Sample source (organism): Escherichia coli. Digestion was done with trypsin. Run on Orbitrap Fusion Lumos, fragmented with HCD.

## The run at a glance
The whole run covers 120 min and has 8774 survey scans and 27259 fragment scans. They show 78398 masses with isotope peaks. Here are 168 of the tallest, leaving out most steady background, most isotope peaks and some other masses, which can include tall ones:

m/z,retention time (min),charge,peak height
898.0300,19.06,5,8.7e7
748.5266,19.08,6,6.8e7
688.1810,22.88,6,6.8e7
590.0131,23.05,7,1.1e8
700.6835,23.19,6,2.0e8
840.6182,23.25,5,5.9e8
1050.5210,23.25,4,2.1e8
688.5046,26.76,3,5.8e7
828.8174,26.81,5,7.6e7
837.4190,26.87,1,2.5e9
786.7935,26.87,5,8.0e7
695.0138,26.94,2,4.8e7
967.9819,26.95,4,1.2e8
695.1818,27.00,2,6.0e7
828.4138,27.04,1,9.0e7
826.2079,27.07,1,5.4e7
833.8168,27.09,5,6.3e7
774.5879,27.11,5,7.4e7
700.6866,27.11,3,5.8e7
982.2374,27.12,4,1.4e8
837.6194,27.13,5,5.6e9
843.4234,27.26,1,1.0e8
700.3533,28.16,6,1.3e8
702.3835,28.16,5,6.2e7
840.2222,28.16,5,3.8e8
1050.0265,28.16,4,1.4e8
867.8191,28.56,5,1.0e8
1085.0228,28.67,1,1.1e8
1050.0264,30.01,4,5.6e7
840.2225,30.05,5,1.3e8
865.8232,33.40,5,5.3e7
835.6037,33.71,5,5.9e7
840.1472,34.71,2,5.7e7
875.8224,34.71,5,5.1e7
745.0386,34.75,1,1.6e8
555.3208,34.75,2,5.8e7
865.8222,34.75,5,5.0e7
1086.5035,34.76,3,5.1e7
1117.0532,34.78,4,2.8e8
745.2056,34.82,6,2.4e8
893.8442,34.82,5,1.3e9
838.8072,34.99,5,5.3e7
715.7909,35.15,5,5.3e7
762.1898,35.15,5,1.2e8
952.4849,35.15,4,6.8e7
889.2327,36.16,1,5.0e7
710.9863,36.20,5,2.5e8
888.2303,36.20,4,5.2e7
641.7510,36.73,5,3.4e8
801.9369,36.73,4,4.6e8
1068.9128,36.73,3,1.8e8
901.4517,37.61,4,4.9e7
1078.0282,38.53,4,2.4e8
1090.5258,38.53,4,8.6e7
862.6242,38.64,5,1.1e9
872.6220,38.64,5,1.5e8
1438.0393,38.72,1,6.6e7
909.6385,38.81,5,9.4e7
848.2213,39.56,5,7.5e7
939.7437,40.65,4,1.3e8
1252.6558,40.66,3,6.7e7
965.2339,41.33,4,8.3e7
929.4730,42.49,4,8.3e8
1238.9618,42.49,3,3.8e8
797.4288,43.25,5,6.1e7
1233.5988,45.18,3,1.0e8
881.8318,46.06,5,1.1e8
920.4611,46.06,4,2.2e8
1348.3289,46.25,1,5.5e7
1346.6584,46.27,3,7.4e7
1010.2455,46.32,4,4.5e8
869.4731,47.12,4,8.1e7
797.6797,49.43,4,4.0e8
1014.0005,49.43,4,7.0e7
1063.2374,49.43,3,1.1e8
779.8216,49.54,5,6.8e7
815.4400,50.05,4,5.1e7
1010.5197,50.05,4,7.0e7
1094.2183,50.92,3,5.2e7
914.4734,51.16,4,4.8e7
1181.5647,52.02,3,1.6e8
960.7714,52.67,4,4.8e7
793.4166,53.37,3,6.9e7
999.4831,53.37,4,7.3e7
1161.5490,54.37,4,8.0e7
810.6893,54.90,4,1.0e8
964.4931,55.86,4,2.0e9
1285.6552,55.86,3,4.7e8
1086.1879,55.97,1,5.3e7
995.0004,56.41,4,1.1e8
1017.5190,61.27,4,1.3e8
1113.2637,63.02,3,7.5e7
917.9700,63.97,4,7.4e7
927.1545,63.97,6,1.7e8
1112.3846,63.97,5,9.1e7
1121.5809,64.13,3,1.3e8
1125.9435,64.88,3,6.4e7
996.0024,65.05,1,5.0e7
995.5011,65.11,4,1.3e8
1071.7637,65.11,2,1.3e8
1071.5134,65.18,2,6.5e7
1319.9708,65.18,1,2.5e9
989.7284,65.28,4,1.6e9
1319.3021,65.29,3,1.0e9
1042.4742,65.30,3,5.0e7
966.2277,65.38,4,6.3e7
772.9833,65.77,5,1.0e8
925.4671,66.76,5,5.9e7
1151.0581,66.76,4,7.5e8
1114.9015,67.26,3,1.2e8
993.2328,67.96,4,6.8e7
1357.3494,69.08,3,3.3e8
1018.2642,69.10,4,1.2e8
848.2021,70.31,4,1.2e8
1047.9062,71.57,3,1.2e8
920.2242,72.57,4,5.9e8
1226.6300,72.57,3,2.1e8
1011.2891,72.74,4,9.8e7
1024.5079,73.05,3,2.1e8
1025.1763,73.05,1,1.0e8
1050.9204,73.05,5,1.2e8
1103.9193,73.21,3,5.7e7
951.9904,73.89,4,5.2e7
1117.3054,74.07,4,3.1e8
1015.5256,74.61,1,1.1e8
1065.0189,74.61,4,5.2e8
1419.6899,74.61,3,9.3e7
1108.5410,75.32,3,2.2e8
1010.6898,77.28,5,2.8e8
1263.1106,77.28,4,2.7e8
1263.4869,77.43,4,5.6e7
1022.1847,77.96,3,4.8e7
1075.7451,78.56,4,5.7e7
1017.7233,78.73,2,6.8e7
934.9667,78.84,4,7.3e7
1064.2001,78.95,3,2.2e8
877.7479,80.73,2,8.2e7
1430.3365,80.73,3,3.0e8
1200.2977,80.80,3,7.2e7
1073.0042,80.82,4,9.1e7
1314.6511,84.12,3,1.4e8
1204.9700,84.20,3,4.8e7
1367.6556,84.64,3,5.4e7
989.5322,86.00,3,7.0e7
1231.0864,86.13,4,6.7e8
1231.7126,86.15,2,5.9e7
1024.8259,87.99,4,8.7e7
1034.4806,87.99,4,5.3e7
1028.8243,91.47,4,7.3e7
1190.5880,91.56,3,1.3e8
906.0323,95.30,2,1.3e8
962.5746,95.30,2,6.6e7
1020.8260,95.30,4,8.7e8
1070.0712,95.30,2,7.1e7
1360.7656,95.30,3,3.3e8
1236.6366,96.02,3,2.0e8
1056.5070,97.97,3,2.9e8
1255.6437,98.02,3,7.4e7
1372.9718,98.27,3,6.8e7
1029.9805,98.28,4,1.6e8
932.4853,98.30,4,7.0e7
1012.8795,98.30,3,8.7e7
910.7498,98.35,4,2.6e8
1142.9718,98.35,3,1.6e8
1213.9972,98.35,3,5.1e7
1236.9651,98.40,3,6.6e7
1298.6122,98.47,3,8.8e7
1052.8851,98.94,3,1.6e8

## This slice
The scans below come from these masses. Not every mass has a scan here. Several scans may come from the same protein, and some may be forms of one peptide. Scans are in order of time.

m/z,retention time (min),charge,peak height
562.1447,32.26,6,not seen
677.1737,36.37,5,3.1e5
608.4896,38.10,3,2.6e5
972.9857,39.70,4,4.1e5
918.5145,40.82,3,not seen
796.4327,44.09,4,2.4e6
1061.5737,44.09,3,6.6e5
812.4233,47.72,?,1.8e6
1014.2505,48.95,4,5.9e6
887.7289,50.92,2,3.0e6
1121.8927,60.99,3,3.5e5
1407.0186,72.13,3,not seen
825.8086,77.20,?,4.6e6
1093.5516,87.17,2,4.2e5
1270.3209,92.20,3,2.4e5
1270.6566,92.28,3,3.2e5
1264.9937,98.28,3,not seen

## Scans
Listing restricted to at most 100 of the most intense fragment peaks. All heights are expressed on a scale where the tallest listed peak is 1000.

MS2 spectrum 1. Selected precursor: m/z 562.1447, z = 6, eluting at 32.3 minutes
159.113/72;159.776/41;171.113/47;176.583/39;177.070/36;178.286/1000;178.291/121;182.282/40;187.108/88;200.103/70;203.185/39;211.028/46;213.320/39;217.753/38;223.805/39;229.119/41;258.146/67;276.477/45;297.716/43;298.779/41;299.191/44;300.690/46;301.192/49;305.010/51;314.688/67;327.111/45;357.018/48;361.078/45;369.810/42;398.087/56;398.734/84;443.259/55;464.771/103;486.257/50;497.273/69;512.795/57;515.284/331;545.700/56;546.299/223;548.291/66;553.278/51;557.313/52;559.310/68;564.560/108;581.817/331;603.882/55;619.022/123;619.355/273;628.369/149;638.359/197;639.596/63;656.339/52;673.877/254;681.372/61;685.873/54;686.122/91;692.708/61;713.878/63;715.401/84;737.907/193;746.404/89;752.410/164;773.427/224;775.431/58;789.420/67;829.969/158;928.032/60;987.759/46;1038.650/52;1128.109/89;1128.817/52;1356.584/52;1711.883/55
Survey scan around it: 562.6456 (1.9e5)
Ions assigned:
546.299: y10^2
581.817: y11^2
638.359: y12^2
673.877: y13^2
737.907: y14^2
773.427: y15^2
829.969: y16^2
928.032: y18^2
619.022: y18^3
1128.109: y22^2
752.410: y22^3
515.284: b5
258.146: b5^2
628.369: b6
314.688: b6^2
715.401: b7
443.259: b9^2
557.313: b11^2
713.878: b14^2
497.273: b5-18
398.734: b8-18^2
559.310: precursor-17^6
159.113: int SV-28
171.113: int VA
187.108: int SV
200.103: int AQ
229.119: int DL
Ranking:
#1 GKTDLISVAVEPTDSPVIAQALAGEEIKPGPHK [90%]
Source protein: Cysteine synthase A (cysK, P0ABK6)

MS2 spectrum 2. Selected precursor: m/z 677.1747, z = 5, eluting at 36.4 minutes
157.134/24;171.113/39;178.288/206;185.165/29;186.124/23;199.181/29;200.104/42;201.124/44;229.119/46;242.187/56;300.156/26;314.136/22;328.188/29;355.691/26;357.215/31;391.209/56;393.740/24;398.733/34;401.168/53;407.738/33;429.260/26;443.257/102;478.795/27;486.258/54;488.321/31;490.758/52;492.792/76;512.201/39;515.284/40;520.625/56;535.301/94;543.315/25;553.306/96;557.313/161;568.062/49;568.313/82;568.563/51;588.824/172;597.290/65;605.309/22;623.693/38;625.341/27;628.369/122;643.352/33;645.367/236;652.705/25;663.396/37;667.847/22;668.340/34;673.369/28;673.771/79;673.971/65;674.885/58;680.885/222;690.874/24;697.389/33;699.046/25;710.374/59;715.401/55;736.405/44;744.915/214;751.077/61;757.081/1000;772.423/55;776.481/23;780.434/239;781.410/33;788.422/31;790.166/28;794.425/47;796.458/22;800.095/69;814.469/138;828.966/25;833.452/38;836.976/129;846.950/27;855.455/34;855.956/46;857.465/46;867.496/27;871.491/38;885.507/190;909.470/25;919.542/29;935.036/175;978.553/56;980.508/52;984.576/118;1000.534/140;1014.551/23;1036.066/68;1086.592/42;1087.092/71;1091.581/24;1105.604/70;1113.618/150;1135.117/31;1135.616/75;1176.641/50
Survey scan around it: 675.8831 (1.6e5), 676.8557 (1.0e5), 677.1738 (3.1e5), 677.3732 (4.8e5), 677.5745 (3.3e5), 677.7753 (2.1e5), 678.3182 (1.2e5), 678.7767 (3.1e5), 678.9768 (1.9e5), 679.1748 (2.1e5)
Compared with scan 1, the neutral mass is about 14.01 Da heavier. Recurring here: scan 1's b5, b6, b7, b9^2 and b11^2. Moved by the same mass, divided by the ion's charge: scan 1's y10^2 to 553.306, y11^2 to 588.824, y12^2 to 645.367, y13^2 to 680.885, y14^2 to 744.915.
Ions assigned:
535.301: y5
663.396: y6
776.481: y7
919.542: y8
1105.604: y10
553.306: y10^2
1176.641: y11
588.824: y11^2
645.367: y12^2
680.885: y13^2
744.915: y14^2
780.434: y15^2
520.625: y15^3
836.976: y16^2
935.036: y18^2
623.693: y18^3
978.553: y19^2
652.705: y19^3
1036.066: y20^2
1086.592: y21^2
1135.117: y22^2
757.081: y22^3
800.095: y23^3
186.124: b2
515.284: b5
628.369: b6
715.401: b7
814.469: b8
407.738: b8^2
885.507: b9
443.257: b9^2
984.576: b10
492.792: b10^2
1113.618: b11
557.313: b11^2
855.455: b17^2
736.405: y14-17^2
697.389: b7-18
796.458: b8-18
398.733: b8-18^2
867.496: b9-18
673.771: precursor-17^5
171.113: int VA
200.104: int AQ
201.124: int IS
229.119: int DL
242.187: int IK
300.156: int AVE
314.136: int PTD
357.215: int SVAV
401.168: int PTDS
597.290: int PTDSPV
673.971: precursor-17^5 isotope
855.956: b17^2 isotope
1087.092: y21^2 isotope
1135.616: y22^2 isotope
Ranking:
#1 GKTDLISVAVEPTDSPVIAQALAGEE[Methyl]IKPGPHK [80%]
#2 GKTDLISVAVEPTDSPVIAQALAGE[Methyl]EIKPGPHK [10%]
The fragments leave the site open.
Source protein: Cysteine synthase A (cysK, P0ABK6)

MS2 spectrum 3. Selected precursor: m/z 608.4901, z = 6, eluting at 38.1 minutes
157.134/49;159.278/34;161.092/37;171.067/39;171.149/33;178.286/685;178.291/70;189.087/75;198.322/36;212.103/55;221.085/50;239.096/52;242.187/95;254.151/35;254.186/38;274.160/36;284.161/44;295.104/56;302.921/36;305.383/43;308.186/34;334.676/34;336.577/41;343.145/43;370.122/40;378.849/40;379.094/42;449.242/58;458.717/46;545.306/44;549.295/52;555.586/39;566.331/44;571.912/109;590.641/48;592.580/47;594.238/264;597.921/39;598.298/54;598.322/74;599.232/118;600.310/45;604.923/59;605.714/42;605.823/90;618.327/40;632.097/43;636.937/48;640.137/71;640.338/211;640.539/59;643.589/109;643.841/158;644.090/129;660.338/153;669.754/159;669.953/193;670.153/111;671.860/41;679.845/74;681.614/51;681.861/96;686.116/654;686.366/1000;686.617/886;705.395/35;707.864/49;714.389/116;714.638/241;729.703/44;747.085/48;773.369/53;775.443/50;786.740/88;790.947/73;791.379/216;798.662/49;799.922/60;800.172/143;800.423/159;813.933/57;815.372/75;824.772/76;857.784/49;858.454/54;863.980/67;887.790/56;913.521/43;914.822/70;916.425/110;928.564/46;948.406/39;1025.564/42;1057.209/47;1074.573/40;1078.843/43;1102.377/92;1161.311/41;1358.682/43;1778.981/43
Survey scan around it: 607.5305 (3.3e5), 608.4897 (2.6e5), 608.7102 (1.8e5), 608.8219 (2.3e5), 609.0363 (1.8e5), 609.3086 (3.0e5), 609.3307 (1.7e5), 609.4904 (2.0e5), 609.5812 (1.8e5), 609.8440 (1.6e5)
Ions assigned:
815.372: y7
916.425: y8
458.717: y8^2
1358.682: y12
679.845: y12^2
729.703: y19^3
857.784: y23^3
189.087: b2
449.242: b4
660.338: b6
791.379: b7
1074.573: b10
284.161: b3-18
773.369: b7-18
161.092: a2
Ranking:
#1 STIFPNMIGLTIAVHNGRQHVPVFVTDEMVGHK with an M+1 precursor [80%]
#2 STIFPNMIGLTIAVHN[Deamidated]GRQHVPVFVTDEMVGHK [5%]
A deamidated peptide is hard to tell from a heavier isotope of the unmodified one.
Source protein: Small ribosomal subunit protein uS19 (rpsS, P0A7U5)

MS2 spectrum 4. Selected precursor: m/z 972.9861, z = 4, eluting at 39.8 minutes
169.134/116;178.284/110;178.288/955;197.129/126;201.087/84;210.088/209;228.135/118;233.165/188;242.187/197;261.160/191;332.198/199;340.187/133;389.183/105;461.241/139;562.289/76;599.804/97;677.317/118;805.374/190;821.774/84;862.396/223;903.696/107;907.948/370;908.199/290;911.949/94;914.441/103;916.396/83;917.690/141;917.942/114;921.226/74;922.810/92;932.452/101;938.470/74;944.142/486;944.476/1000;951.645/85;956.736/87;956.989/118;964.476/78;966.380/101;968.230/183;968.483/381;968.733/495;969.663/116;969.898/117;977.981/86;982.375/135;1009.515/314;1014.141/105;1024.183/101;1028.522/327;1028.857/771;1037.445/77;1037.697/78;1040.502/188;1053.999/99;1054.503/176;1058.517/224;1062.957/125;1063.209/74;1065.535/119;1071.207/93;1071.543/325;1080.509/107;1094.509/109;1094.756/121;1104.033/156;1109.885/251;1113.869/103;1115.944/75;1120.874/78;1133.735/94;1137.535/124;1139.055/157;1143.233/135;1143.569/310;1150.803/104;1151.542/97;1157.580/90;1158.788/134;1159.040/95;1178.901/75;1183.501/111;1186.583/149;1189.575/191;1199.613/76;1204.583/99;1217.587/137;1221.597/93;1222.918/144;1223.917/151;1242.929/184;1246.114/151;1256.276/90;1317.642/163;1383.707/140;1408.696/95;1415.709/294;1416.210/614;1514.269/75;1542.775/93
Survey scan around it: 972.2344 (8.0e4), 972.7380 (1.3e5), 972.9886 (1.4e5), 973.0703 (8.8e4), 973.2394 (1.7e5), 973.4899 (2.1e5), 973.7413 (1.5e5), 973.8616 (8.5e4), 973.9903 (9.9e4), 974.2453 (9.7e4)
Ions assigned:
1416.210: y26^2
944.476: y26^3
1514.269: y28^2
1542.775: y29^2
1028.857: y29^3
1071.543: y30^3
1109.885: y31^3
1143.569: y32^3
907.948: y34^4
261.160: b2
332.198: b3
461.241: b4
562.289: b5
677.317: b6
805.374: b7
862.396: b8
1058.517: b10
1186.583: b11
242.187: y2-18
1040.502: b10-18
233.165: a2
968.483: precursor-18^4
968.733: precursor-17^4
908.199: y34^4 isotope
Ranking:
#1 FLAETDQGPVQVEITAVEDDHVVVDGNHMLAGQNLK [40%]

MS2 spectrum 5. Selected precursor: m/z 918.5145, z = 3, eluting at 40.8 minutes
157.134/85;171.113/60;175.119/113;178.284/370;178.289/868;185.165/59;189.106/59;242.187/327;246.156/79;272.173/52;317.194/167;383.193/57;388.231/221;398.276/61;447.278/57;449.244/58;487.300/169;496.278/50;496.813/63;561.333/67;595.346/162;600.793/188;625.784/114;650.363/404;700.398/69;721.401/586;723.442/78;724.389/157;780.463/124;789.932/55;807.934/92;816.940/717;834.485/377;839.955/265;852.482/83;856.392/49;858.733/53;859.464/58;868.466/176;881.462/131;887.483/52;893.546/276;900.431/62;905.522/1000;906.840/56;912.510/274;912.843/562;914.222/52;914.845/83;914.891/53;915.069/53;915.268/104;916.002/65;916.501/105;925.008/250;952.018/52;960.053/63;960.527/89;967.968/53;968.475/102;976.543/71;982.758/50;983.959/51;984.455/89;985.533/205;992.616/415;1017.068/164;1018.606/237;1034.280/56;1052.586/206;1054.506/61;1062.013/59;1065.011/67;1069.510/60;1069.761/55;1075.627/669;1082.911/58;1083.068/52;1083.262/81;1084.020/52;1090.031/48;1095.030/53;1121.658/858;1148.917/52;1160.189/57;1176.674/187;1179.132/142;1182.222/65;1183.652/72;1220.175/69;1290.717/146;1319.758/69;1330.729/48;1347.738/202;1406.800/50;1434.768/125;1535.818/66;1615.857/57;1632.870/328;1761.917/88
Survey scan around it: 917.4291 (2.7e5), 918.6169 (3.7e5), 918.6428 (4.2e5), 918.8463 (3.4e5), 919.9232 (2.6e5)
Ions assigned:
175.119: y1
246.156: y2
317.194: y3
388.231: y4
487.300: y5
650.363: y6
721.401: y7
834.485: y8
905.522: y9
1018.606: y10
1075.627: y11
1176.674: y12
1290.717: y13
1347.738: y14
1434.768: y15
1535.818: y16
1632.870: y17
816.940: y17^2
1761.917: y18
881.462: y18^2
398.276: b4
780.463: b8
893.546: b9
447.278: b9^2
992.616: b10
496.813: b10^2
1121.658: b11
561.333: b11^2
1319.758: b13
1406.800: b14
839.955: b17^2
868.466: b18^2
925.008: b19^2
960.527: b20^2
1017.068: b21^2
1052.586: b22^2
1183.652: b24^2
1615.857: y17-17
807.934: y17-18^2
859.464: b18-18^2
916.002: b19-18^2
916.501: b19-17^2
952.018: b20-17^2
242.187: a3
912.510: precursor-18^3
912.843: precursor-17^3
171.113: int GI
383.193: int PGVE
496.278: int PGVEL
595.346: int PGVELV
Ranking:
#1 GVLKPGVELVEPTSGNTGIALAYVAAAR [99%]
Source protein: Cysteine synthase A (cysK, P0ABK6)

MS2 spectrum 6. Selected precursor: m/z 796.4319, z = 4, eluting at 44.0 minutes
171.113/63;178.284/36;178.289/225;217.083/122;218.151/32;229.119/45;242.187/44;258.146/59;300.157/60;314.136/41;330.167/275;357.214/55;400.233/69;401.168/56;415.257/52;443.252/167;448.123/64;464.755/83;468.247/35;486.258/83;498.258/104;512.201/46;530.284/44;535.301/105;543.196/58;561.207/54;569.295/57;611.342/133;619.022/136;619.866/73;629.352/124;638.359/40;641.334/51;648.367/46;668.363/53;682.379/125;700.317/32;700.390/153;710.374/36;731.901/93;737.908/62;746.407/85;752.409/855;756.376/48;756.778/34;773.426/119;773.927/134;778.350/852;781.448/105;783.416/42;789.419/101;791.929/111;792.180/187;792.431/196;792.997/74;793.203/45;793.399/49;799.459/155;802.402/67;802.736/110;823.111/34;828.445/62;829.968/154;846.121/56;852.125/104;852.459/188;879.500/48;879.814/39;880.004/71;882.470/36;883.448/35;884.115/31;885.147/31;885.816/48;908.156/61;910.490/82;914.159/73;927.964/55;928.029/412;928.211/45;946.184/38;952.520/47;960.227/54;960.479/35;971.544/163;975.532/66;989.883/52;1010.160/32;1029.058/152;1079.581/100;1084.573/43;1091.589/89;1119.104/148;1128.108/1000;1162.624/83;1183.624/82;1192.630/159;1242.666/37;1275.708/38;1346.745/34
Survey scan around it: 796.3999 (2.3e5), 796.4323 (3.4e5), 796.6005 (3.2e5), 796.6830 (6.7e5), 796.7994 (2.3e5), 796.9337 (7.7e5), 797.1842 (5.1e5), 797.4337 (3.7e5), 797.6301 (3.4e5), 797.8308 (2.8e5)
Relative to scan 1, the neutral mass is about 185.13 Da lighter. Shared peaks include that scan's y12^2, y14^2, y15^2, y16^2, y18^2, y18^3, y22^2 and y22^3. Moved by the same mass: that scan's b5 to 330.167 (b3 here), b6 to 443.252 (b4 here), b7 to 530.284 (b5 here).
Ions assigned:
535.301: y5
1091.589: y10
1162.624: y11
1275.708: y12
638.359: y12^2
1346.745: y13
737.908: y14^2
773.426: y15^2
829.968: y16^2
879.500: y17^2
928.029: y18^2
619.022: y18^3
971.544: y19^2
1029.058: y20^2
1079.581: y21^2
1128.108: y22^2
752.409: y22^3
1192.630: y23^2
828.445: y24^3
852.125: y25^3
885.147: y26^3
914.159: y27^3
217.083: b2
330.167: b3
443.252: b4
530.284: b5
629.352: b6
700.390: b7
799.459: b8
1119.104: y22-18^2
1183.624: y23-18^2
611.342: b6-18
682.379: b7-18
781.448: b8-18
910.490: b9-18
415.257: a4
791.929: precursor-18^4
792.180: precursor-17^4
171.113: int VA
229.119: int DL
242.187: int IK
258.146: int SVA
300.157: int AVE
314.136: int PTD
357.214: int SVAV
401.168: int PTDS
773.927: y15^2 isotope
792.431: precursor-17^4 isotope
852.459: y25^3 isotope
880.004: y17^2 isotope
Ranking:
#1 TDLISVAVEPTDSPVIAQALAGEEIKPGPHK [99%]
Source protein: Cysteine synthase A (cysK, P0ABK6)

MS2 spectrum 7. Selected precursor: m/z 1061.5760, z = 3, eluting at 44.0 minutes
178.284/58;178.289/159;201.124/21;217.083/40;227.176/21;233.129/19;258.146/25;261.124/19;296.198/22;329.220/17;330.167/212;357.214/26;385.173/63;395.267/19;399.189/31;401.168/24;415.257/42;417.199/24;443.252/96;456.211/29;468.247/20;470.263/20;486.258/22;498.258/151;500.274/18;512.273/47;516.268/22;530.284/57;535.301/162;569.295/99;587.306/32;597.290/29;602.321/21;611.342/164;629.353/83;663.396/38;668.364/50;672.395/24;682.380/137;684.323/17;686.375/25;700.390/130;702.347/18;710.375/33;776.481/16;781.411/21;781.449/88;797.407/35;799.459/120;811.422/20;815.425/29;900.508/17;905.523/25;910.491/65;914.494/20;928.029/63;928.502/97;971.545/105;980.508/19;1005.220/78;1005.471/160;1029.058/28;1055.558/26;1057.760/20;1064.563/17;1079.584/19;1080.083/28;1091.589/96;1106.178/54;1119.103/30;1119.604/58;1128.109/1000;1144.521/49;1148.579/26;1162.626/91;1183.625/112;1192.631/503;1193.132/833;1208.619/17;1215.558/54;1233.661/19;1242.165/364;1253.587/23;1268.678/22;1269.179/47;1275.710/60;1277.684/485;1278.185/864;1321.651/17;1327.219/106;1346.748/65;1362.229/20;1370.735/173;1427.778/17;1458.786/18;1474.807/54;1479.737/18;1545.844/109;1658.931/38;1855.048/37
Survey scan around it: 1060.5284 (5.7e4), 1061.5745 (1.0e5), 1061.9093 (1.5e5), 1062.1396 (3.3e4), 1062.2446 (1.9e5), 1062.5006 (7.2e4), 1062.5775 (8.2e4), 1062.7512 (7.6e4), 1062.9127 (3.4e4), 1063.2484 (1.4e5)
The same neutral mass as scan 6, in a different charge state and at about the same time. The peaks in common include that scan's y12, y13, y18^2, y19^2, y20^2, y21^2, y22^2 and y23^2.
Ions assigned:
535.301: y5
663.396: y6
776.481: y7
905.523: y8
1091.589: y10
1162.626: y11
1275.710: y12
1346.748: y13
1474.807: y14
1545.844: y15
1658.931: y16
1855.048: y18
928.029: y18^2
971.545: y19^2
1029.058: y20^2
1079.584: y21^2
1128.109: y22^2
1192.631: y23^2
1242.165: y24^2
1277.684: y25^2
1327.219: y26^2
1370.735: y27^2
217.083: b2
330.167: b3
443.252: b4
530.284: b5
629.353: b6
700.390: b7
799.459: b8
928.502: b9
1119.103: y22-18^2
1119.604: y22-17^2
1183.625: y23-18^2
1233.661: y24-17^2
1268.678: y25-18^2
1269.179: y25-17^2
1362.229: y27-17^2
512.273: b5-18
611.342: b6-18
682.380: b7-18
781.449: b8-18
910.491: b9-18
415.257: a4
672.395: a7
900.508: a9
201.124: int IS
227.176: int LI
258.146: int SVA
357.214: int SVAV
399.189: int DSPV
401.168: int PTDS
500.274: int EEIK
597.290: int PTDSPV
1080.083: y21^2 isotope
1193.132: y23^2 isotope
1278.185: y25^2 isotope
Ranking:
#1 TDLISVAVEPTDSPVIAQALAGEEIKPGPHK [99%]
Source protein: Cysteine synthase A (cysK, P0ABK6)

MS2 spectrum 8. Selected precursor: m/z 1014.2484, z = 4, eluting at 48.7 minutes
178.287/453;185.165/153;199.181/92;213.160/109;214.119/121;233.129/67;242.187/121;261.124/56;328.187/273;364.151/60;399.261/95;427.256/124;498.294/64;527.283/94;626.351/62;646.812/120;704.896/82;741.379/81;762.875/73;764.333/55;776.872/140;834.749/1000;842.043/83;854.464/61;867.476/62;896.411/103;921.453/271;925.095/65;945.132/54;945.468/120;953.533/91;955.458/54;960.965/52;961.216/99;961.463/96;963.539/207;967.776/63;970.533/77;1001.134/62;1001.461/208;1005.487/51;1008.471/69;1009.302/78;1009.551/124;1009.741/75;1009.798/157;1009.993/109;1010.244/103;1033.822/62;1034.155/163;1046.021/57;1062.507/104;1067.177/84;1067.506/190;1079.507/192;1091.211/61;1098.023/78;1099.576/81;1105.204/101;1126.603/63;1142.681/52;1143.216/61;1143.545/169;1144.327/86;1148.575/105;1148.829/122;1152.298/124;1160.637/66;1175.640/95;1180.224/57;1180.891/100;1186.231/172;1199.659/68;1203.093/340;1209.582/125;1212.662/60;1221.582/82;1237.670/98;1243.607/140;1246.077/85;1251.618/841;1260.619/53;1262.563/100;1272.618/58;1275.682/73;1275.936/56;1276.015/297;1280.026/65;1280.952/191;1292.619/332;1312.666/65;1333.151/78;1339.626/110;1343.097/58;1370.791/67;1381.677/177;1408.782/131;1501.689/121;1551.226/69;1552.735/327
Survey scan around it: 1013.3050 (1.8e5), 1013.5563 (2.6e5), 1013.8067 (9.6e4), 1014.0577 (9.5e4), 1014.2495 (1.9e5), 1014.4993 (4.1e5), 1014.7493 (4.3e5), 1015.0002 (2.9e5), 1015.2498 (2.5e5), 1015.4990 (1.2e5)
Ions assigned:
963.539: y8
1126.603: y9
1312.666: y11
1005.487: y17^2
1062.507: y18^2
1098.023: y19^2
1203.093: y21^2
1251.618: y22^2
834.749: y22^3
1333.151: y23^2
1381.677: y24^2
921.453: y24^3
945.132: y25^3
1280.952: y33^3
960.965: y33^4
214.119: b2
945.468: b8
1221.582: b10
1292.619: b11
646.812: b11^2
1552.735: b13
776.872: b13^2
242.187: y2-18
1009.741: precursor-18^4
1009.993: precursor-17^4
961.216: y33^4 isotope
961.463: y33^4 2nd isotope
1010.244: precursor-17^4 isotope
Ranking:
#1 VNPYDKIDFEAPYPPLANGGFIC[Carbamidomethyl]YGEYPNIQHNLK [90%]
Source protein: Anaerobic ribonucleoside-triphosphate reductase (nrdD, P28903)

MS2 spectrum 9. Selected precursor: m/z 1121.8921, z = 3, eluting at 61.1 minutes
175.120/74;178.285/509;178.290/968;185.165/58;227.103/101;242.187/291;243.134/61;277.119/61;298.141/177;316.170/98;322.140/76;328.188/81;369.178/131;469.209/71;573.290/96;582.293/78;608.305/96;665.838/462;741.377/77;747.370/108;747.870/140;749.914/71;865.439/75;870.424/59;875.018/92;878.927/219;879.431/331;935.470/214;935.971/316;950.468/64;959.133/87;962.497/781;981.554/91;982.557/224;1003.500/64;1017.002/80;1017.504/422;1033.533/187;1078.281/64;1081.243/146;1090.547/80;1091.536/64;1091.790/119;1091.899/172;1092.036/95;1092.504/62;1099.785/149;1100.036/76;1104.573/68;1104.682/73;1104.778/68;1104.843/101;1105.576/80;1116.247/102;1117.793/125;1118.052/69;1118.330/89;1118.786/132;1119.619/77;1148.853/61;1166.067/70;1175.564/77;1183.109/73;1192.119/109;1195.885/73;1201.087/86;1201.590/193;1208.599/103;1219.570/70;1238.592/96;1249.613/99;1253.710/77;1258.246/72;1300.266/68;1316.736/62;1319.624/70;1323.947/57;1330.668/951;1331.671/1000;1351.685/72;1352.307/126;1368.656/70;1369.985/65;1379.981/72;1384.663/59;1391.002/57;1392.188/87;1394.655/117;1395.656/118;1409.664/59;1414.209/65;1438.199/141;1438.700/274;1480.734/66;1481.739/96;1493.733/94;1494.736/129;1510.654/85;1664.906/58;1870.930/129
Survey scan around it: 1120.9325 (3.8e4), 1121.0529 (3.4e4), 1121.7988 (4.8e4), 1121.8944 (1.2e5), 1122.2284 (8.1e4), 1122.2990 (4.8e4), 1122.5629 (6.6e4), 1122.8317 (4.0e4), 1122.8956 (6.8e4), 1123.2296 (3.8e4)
Ions assigned:
175.120: y1
1208.599: y9
1494.736: y13
747.870: y13^2
1201.590: y22^2
1331.671: y24^2
962.497: b8
935.470: b17^2
1319.624: y11-17
1100.036: y20-17^2
1249.613: y23-17^2
935.971: b17^2 isotope
Ranking:
#1 AENLHHFLDAGVLEVHSSAGAWQASPMR[Methyl]YR [30%]
Source protein: PF03932 family protein CutC (cutC, P67826), if the peptide is right

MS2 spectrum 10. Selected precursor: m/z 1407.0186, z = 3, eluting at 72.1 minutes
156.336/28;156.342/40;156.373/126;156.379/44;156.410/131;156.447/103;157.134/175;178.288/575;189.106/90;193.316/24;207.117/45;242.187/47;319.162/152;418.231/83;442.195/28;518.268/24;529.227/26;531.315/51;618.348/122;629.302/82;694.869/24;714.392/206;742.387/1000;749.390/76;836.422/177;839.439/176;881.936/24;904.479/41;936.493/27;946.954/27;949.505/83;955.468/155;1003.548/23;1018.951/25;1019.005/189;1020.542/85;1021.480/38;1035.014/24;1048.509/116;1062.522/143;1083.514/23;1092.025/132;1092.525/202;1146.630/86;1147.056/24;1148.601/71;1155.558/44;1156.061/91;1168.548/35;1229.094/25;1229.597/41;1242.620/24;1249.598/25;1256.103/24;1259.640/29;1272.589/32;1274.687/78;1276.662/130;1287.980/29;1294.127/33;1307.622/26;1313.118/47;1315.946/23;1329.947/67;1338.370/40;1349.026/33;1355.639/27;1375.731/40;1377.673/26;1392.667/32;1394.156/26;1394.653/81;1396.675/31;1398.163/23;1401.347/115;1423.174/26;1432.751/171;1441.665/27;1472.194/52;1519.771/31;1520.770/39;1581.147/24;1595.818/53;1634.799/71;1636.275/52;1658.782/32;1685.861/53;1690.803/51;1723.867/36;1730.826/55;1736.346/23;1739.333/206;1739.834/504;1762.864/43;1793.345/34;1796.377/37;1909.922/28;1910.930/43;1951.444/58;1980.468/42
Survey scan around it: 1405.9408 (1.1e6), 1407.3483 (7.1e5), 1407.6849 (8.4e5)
Ions assigned:
319.162: y3
418.231: y4
531.315: y5
618.348: y6
749.390: y7
836.422: y8
949.505: y9
1020.542: y10
1148.601: y11
1276.662: y12
1375.731: y13
1432.751: y14
1595.818: y15
1723.867: y16
1019.005: y19^2
1062.522: y20^2
1155.558: y21^2
1229.094: y22^2
1690.803: y30^2
1739.333: y31^2
629.302: b6
742.387: b7
839.439: b8
936.493: b9
1146.630: b11
1274.687: b12
694.869: b13^2
1519.771: b14
1634.799: b15
1762.864: b16
881.936: b16^2
1909.922: b17
955.468: b17^2
1048.509: b18^2
1092.025: b19^2
1394.156: b24^2
1472.194: b26^2
1259.640: y12-17
1147.056: y21-17^2
1730.826: y31-17^2
946.954: b17-17^2
1083.514: b19-17^2
714.392: a7
1401.347: precursor-17^3
442.195: int PSEQ
1092.525: b19^2 isotope
1156.061: y21^2 isotope
1229.597: y22^2 isotope
1394.653: b24^2 isotope
1520.770: b14 isotope
1739.834: y31^2 isotope
1910.930: b17 isotope
Ranking:
#1 RGETGQLPPPIQNMDQFWSPSEQYGVQQALSMSLVGDK [99%]
Source protein: Luciferase-like monooxygenase (yhbW, P0ADV5)

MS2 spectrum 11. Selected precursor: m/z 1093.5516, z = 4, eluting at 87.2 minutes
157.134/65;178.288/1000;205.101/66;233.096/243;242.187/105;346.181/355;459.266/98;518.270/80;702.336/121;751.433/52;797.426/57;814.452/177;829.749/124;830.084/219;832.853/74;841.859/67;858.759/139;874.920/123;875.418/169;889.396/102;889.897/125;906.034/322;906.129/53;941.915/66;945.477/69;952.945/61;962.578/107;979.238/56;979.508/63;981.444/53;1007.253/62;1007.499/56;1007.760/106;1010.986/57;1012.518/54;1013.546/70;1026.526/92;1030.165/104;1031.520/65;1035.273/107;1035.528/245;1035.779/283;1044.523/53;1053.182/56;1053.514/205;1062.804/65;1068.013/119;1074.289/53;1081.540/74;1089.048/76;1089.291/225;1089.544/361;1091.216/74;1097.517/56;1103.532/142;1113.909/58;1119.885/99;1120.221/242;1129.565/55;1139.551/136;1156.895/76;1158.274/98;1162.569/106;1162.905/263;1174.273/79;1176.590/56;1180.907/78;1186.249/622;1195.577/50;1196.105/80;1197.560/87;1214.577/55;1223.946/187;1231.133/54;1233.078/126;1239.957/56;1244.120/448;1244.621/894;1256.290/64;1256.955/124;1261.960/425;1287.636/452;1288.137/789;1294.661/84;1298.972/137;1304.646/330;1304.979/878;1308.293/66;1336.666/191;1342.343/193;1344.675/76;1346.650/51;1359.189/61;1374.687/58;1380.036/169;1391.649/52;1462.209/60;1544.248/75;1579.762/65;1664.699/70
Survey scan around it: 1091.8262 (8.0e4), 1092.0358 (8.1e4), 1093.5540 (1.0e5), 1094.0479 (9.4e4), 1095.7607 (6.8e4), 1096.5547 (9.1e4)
Ions assigned: nothing assigned
Ranking: no confident match

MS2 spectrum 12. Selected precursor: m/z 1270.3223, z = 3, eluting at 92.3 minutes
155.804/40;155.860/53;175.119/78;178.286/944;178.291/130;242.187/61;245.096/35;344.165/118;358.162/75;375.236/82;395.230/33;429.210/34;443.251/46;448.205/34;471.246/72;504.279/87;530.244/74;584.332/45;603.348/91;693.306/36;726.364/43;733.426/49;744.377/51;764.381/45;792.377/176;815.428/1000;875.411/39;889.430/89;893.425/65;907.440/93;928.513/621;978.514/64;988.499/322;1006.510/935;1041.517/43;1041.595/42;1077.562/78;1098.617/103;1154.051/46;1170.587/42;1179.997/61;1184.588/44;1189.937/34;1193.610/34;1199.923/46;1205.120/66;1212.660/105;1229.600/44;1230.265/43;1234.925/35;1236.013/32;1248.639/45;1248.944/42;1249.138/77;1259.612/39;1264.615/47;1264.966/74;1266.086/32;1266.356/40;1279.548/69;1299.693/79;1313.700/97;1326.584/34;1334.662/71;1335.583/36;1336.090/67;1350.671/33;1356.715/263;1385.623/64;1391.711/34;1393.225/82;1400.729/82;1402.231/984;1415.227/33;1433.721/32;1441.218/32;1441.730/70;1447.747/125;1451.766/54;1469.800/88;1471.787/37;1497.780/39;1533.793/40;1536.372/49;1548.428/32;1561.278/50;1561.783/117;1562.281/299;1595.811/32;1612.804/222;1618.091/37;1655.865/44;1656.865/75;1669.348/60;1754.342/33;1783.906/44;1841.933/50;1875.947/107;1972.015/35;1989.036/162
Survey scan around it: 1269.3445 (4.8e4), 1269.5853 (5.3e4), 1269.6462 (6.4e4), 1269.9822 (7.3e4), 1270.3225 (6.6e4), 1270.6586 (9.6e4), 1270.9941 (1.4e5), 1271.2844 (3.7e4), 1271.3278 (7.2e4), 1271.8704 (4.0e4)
Ions assigned:
175.119: y1
375.236: y3
504.279: y4
603.348: y5
815.428: y7
928.513: y8
1041.595: y9
1098.617: y10
1212.660: y11
1299.693: y12
1356.715: y13
1469.800: y14
1655.865: y16
1841.933: y18
1205.120: y24^2
1248.639: y25^2
1402.231: y28^2
1451.766: y29^2
744.377: b6
907.440: b7
1006.510: b8
1313.700: b11
1400.729: b12
1497.780: b13
1393.225: y28-18^2
395.230: b4-64
726.364: b6-18
889.430: b7-18
988.499: b8-18
978.514: a8
245.096: int PM[Oxidation]
344.165: int PM[Oxidation]V
530.244: int PM[Oxidation]VW
693.306: int PM[Oxidation]VWY
792.377: int PM[Oxidation]VWYV
1249.138: y25^2 isotope
1656.865: y16 isotope
Ranking:
#1 TLPM[Oxidation]VWYVPPLSPIQSAADAGELGSNGILPDVESLR [98%]
Source protein: Respiratory nitrate reductase 1 beta chain (narH, P11349)

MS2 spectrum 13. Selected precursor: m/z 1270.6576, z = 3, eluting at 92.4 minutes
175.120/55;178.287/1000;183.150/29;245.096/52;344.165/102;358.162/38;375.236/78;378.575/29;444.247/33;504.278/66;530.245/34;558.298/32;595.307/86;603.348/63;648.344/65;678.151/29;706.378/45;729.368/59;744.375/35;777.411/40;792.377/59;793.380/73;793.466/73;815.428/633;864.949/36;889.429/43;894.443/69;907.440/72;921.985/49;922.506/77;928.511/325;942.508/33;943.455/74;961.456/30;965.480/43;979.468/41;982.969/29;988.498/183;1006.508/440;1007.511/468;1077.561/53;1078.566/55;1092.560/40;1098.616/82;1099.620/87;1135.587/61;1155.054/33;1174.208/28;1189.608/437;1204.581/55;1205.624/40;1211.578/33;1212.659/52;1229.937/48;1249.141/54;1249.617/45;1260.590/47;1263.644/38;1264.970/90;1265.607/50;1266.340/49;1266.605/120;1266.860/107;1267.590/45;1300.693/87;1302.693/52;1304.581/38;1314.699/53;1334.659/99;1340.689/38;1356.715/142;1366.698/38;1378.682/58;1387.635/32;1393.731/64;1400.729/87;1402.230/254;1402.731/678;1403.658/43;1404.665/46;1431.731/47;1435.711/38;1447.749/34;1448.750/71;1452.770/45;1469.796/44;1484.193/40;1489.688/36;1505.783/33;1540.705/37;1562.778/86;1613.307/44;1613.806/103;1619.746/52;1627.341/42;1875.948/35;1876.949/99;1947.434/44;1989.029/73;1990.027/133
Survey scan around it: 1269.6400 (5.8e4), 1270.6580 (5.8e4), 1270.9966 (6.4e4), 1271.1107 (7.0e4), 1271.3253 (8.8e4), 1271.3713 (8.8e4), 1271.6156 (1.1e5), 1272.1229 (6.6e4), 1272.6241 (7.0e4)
Ions assigned:
175.120: y1
375.236: y3
504.278: y4
603.348: y5
815.428: y7
928.511: y8
1098.616: y10
1212.659: y11
1356.715: y13
1469.796: y14
1402.230: y28^2
558.298: b5
744.375: b6
907.440: b7
1006.508: b8
1400.729: b12
1452.770: y14-17
889.429: b7-18
942.508: b8-64
988.498: b8-18
344.165: int PM[Oxidation]V
530.245: int PM[Oxidation]VW
792.377: int PM[Oxidation]VWYV
793.380: int PM[Oxidation]VWYV isotope
1007.511: b8 isotope
1099.620: y10 isotope
1402.731: y28^2 isotope
Ranking:
#1 TLPM[Oxidation]VWYVPPLSPIQSAADAGELGSNGILPDVESLR with an M+1 precursor [80%]
#2 TLPM[Oxidation]VWYVPPLSPIQ[Deamidated]SAADAGELGSNGILPDVESLR [5%]
A deamidated peptide is hard to tell from a heavier isotope of the unmodified one.
Source protein: Respiratory nitrate reductase 1 beta chain (narH, P11349)

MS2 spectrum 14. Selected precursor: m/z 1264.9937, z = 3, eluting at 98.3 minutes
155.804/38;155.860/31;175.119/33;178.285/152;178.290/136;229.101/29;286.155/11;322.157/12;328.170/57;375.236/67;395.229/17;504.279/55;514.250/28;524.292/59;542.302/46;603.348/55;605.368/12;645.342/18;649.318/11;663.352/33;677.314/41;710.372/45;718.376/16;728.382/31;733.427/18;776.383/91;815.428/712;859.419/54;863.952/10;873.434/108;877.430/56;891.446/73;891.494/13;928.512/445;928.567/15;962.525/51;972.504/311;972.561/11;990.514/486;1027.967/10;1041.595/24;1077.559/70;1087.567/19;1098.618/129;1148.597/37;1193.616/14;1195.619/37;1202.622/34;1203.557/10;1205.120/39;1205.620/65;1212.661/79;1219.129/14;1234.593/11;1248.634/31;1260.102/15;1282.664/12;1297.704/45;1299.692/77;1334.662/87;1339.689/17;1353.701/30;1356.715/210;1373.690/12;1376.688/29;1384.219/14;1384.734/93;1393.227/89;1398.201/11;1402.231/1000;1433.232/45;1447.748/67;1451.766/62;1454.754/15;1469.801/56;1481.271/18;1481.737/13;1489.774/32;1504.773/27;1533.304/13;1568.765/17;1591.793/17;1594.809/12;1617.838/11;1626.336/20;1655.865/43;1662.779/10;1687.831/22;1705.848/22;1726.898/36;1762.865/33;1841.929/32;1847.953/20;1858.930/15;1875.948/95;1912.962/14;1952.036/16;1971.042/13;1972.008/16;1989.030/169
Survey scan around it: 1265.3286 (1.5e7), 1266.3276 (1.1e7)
Against scan 12, the neutral mass is about 15.99 Da lighter. The peaks in common include that scan's y13, y14, y16, y18, y24^2, y25^2, y28^2 and y29^2. Shifted by that mass: scan 12's b6 to 728.382, b7 to 891.446, b8 to 990.514, b11 to 1297.704, b12 to 1384.734.
Ions assigned:
175.119: y1
375.236: y3
504.279: y4
603.348: y5
718.376: y6
815.428: y7
928.512: y8
1041.595: y9
1098.618: y10
1212.661: y11
1299.692: y12
1356.715: y13
1469.801: y14
1655.865: y16
1726.898: y17
863.952: y17^2
1841.929: y18
1912.962: y19
1205.120: y24^2
1248.634: y25^2
1353.701: y27^2
1402.231: y28^2
1451.766: y29^2
1533.304: y30^2
1626.336: y31^2
1193.616: y34^3
542.302: b5
728.382: b6
891.446: b7
990.514: b8
1087.567: b9
1297.704: b11
1384.734: b12
1952.036: b18
1282.664: y12-17
1339.689: y13-17
1393.227: y28-18^2
524.292: b5-18
710.372: b6-18
873.434: b7-18
972.504: b8-18
962.525: a8
229.101: int PM
286.155: int VW
328.170: int PMV
395.229: int PPLS
514.250: int PMVW
605.368: int PPLSPI
677.314: int PMVWY
776.383: int PMVWYV
1205.620: y24^2 isotope
Ranking:
#1 TLPMVWYVPPLSPIQSAADAGELGSNGILPDVESLR [99%]
Source protein: Respiratory nitrate reductase 1 beta chain (narH, P11349)

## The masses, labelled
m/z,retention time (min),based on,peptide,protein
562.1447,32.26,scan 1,GKTDLISVAVEPTDSPVIAQALAGEEIKPGPHK,cysK
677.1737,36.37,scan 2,GKTDLISVAVEPTDSPVIAQALAGEE[Methyl]IKPGPHK (site uncertain),cysK
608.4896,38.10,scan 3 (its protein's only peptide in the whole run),STIFPNMIGLTIAVHNGRQHVPVFVTDEMVGHK with an M+1 precursor (uncertain),rpsS (rests on one peptide)
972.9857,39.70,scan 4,FLAETDQGPVQVEITAVEDDHVVVDGNHMLAGQNLK (only a guess),-
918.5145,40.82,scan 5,GVLKPGVELVEPTSGNTGIALAYVAAAR,cysK
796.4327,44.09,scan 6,TDLISVAVEPTDSPVIAQALAGEEIKPGPHK,cysK
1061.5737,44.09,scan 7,TDLISVAVEPTDSPVIAQALAGEEIKPGPHK,cysK
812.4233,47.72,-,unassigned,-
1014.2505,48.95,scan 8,VNPYDKIDFEAPYPPLANGGFIC[Carbamidomethyl]YGEYPNIQHNLK,nrdD
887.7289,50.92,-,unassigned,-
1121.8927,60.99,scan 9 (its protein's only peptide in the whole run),AENLHHFLDAGVLEVHSSAGAWQASPMR[Methyl]YR (only a guess),"cutC, if the peptide is right (rests on one peptide)"
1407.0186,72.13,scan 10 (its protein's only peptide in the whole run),RGETGQLPPPIQNMDQFWSPSEQYGVQQALSMSLVGDK,yhbW (rests on one peptide)
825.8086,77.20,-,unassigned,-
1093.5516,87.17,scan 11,unassigned,-
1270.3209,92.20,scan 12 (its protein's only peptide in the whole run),TLPM[Oxidation]VWYVPPLSPIQSAADAGELGSNGILPDVESLR,narH (rests on one peptide)
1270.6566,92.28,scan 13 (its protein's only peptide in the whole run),TLPM[Oxidation]VWYVPPLSPIQSAADAGELGSNGILPDVESLR with an M+1 precursor (uncertain),narH (rests on one peptide)
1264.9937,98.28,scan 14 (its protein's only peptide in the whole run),TLPMVWYVPPLSPIQSAADAGELGSNGILPDVESLR,narH (rests on one peptide)

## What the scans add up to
- Scans 1, 2, 5, 6 and 7: 3 peptides of Cysteine synthase A (cysK, P0ABK6). These scans cover residues 57-84 and 194-226 of its 323 residues.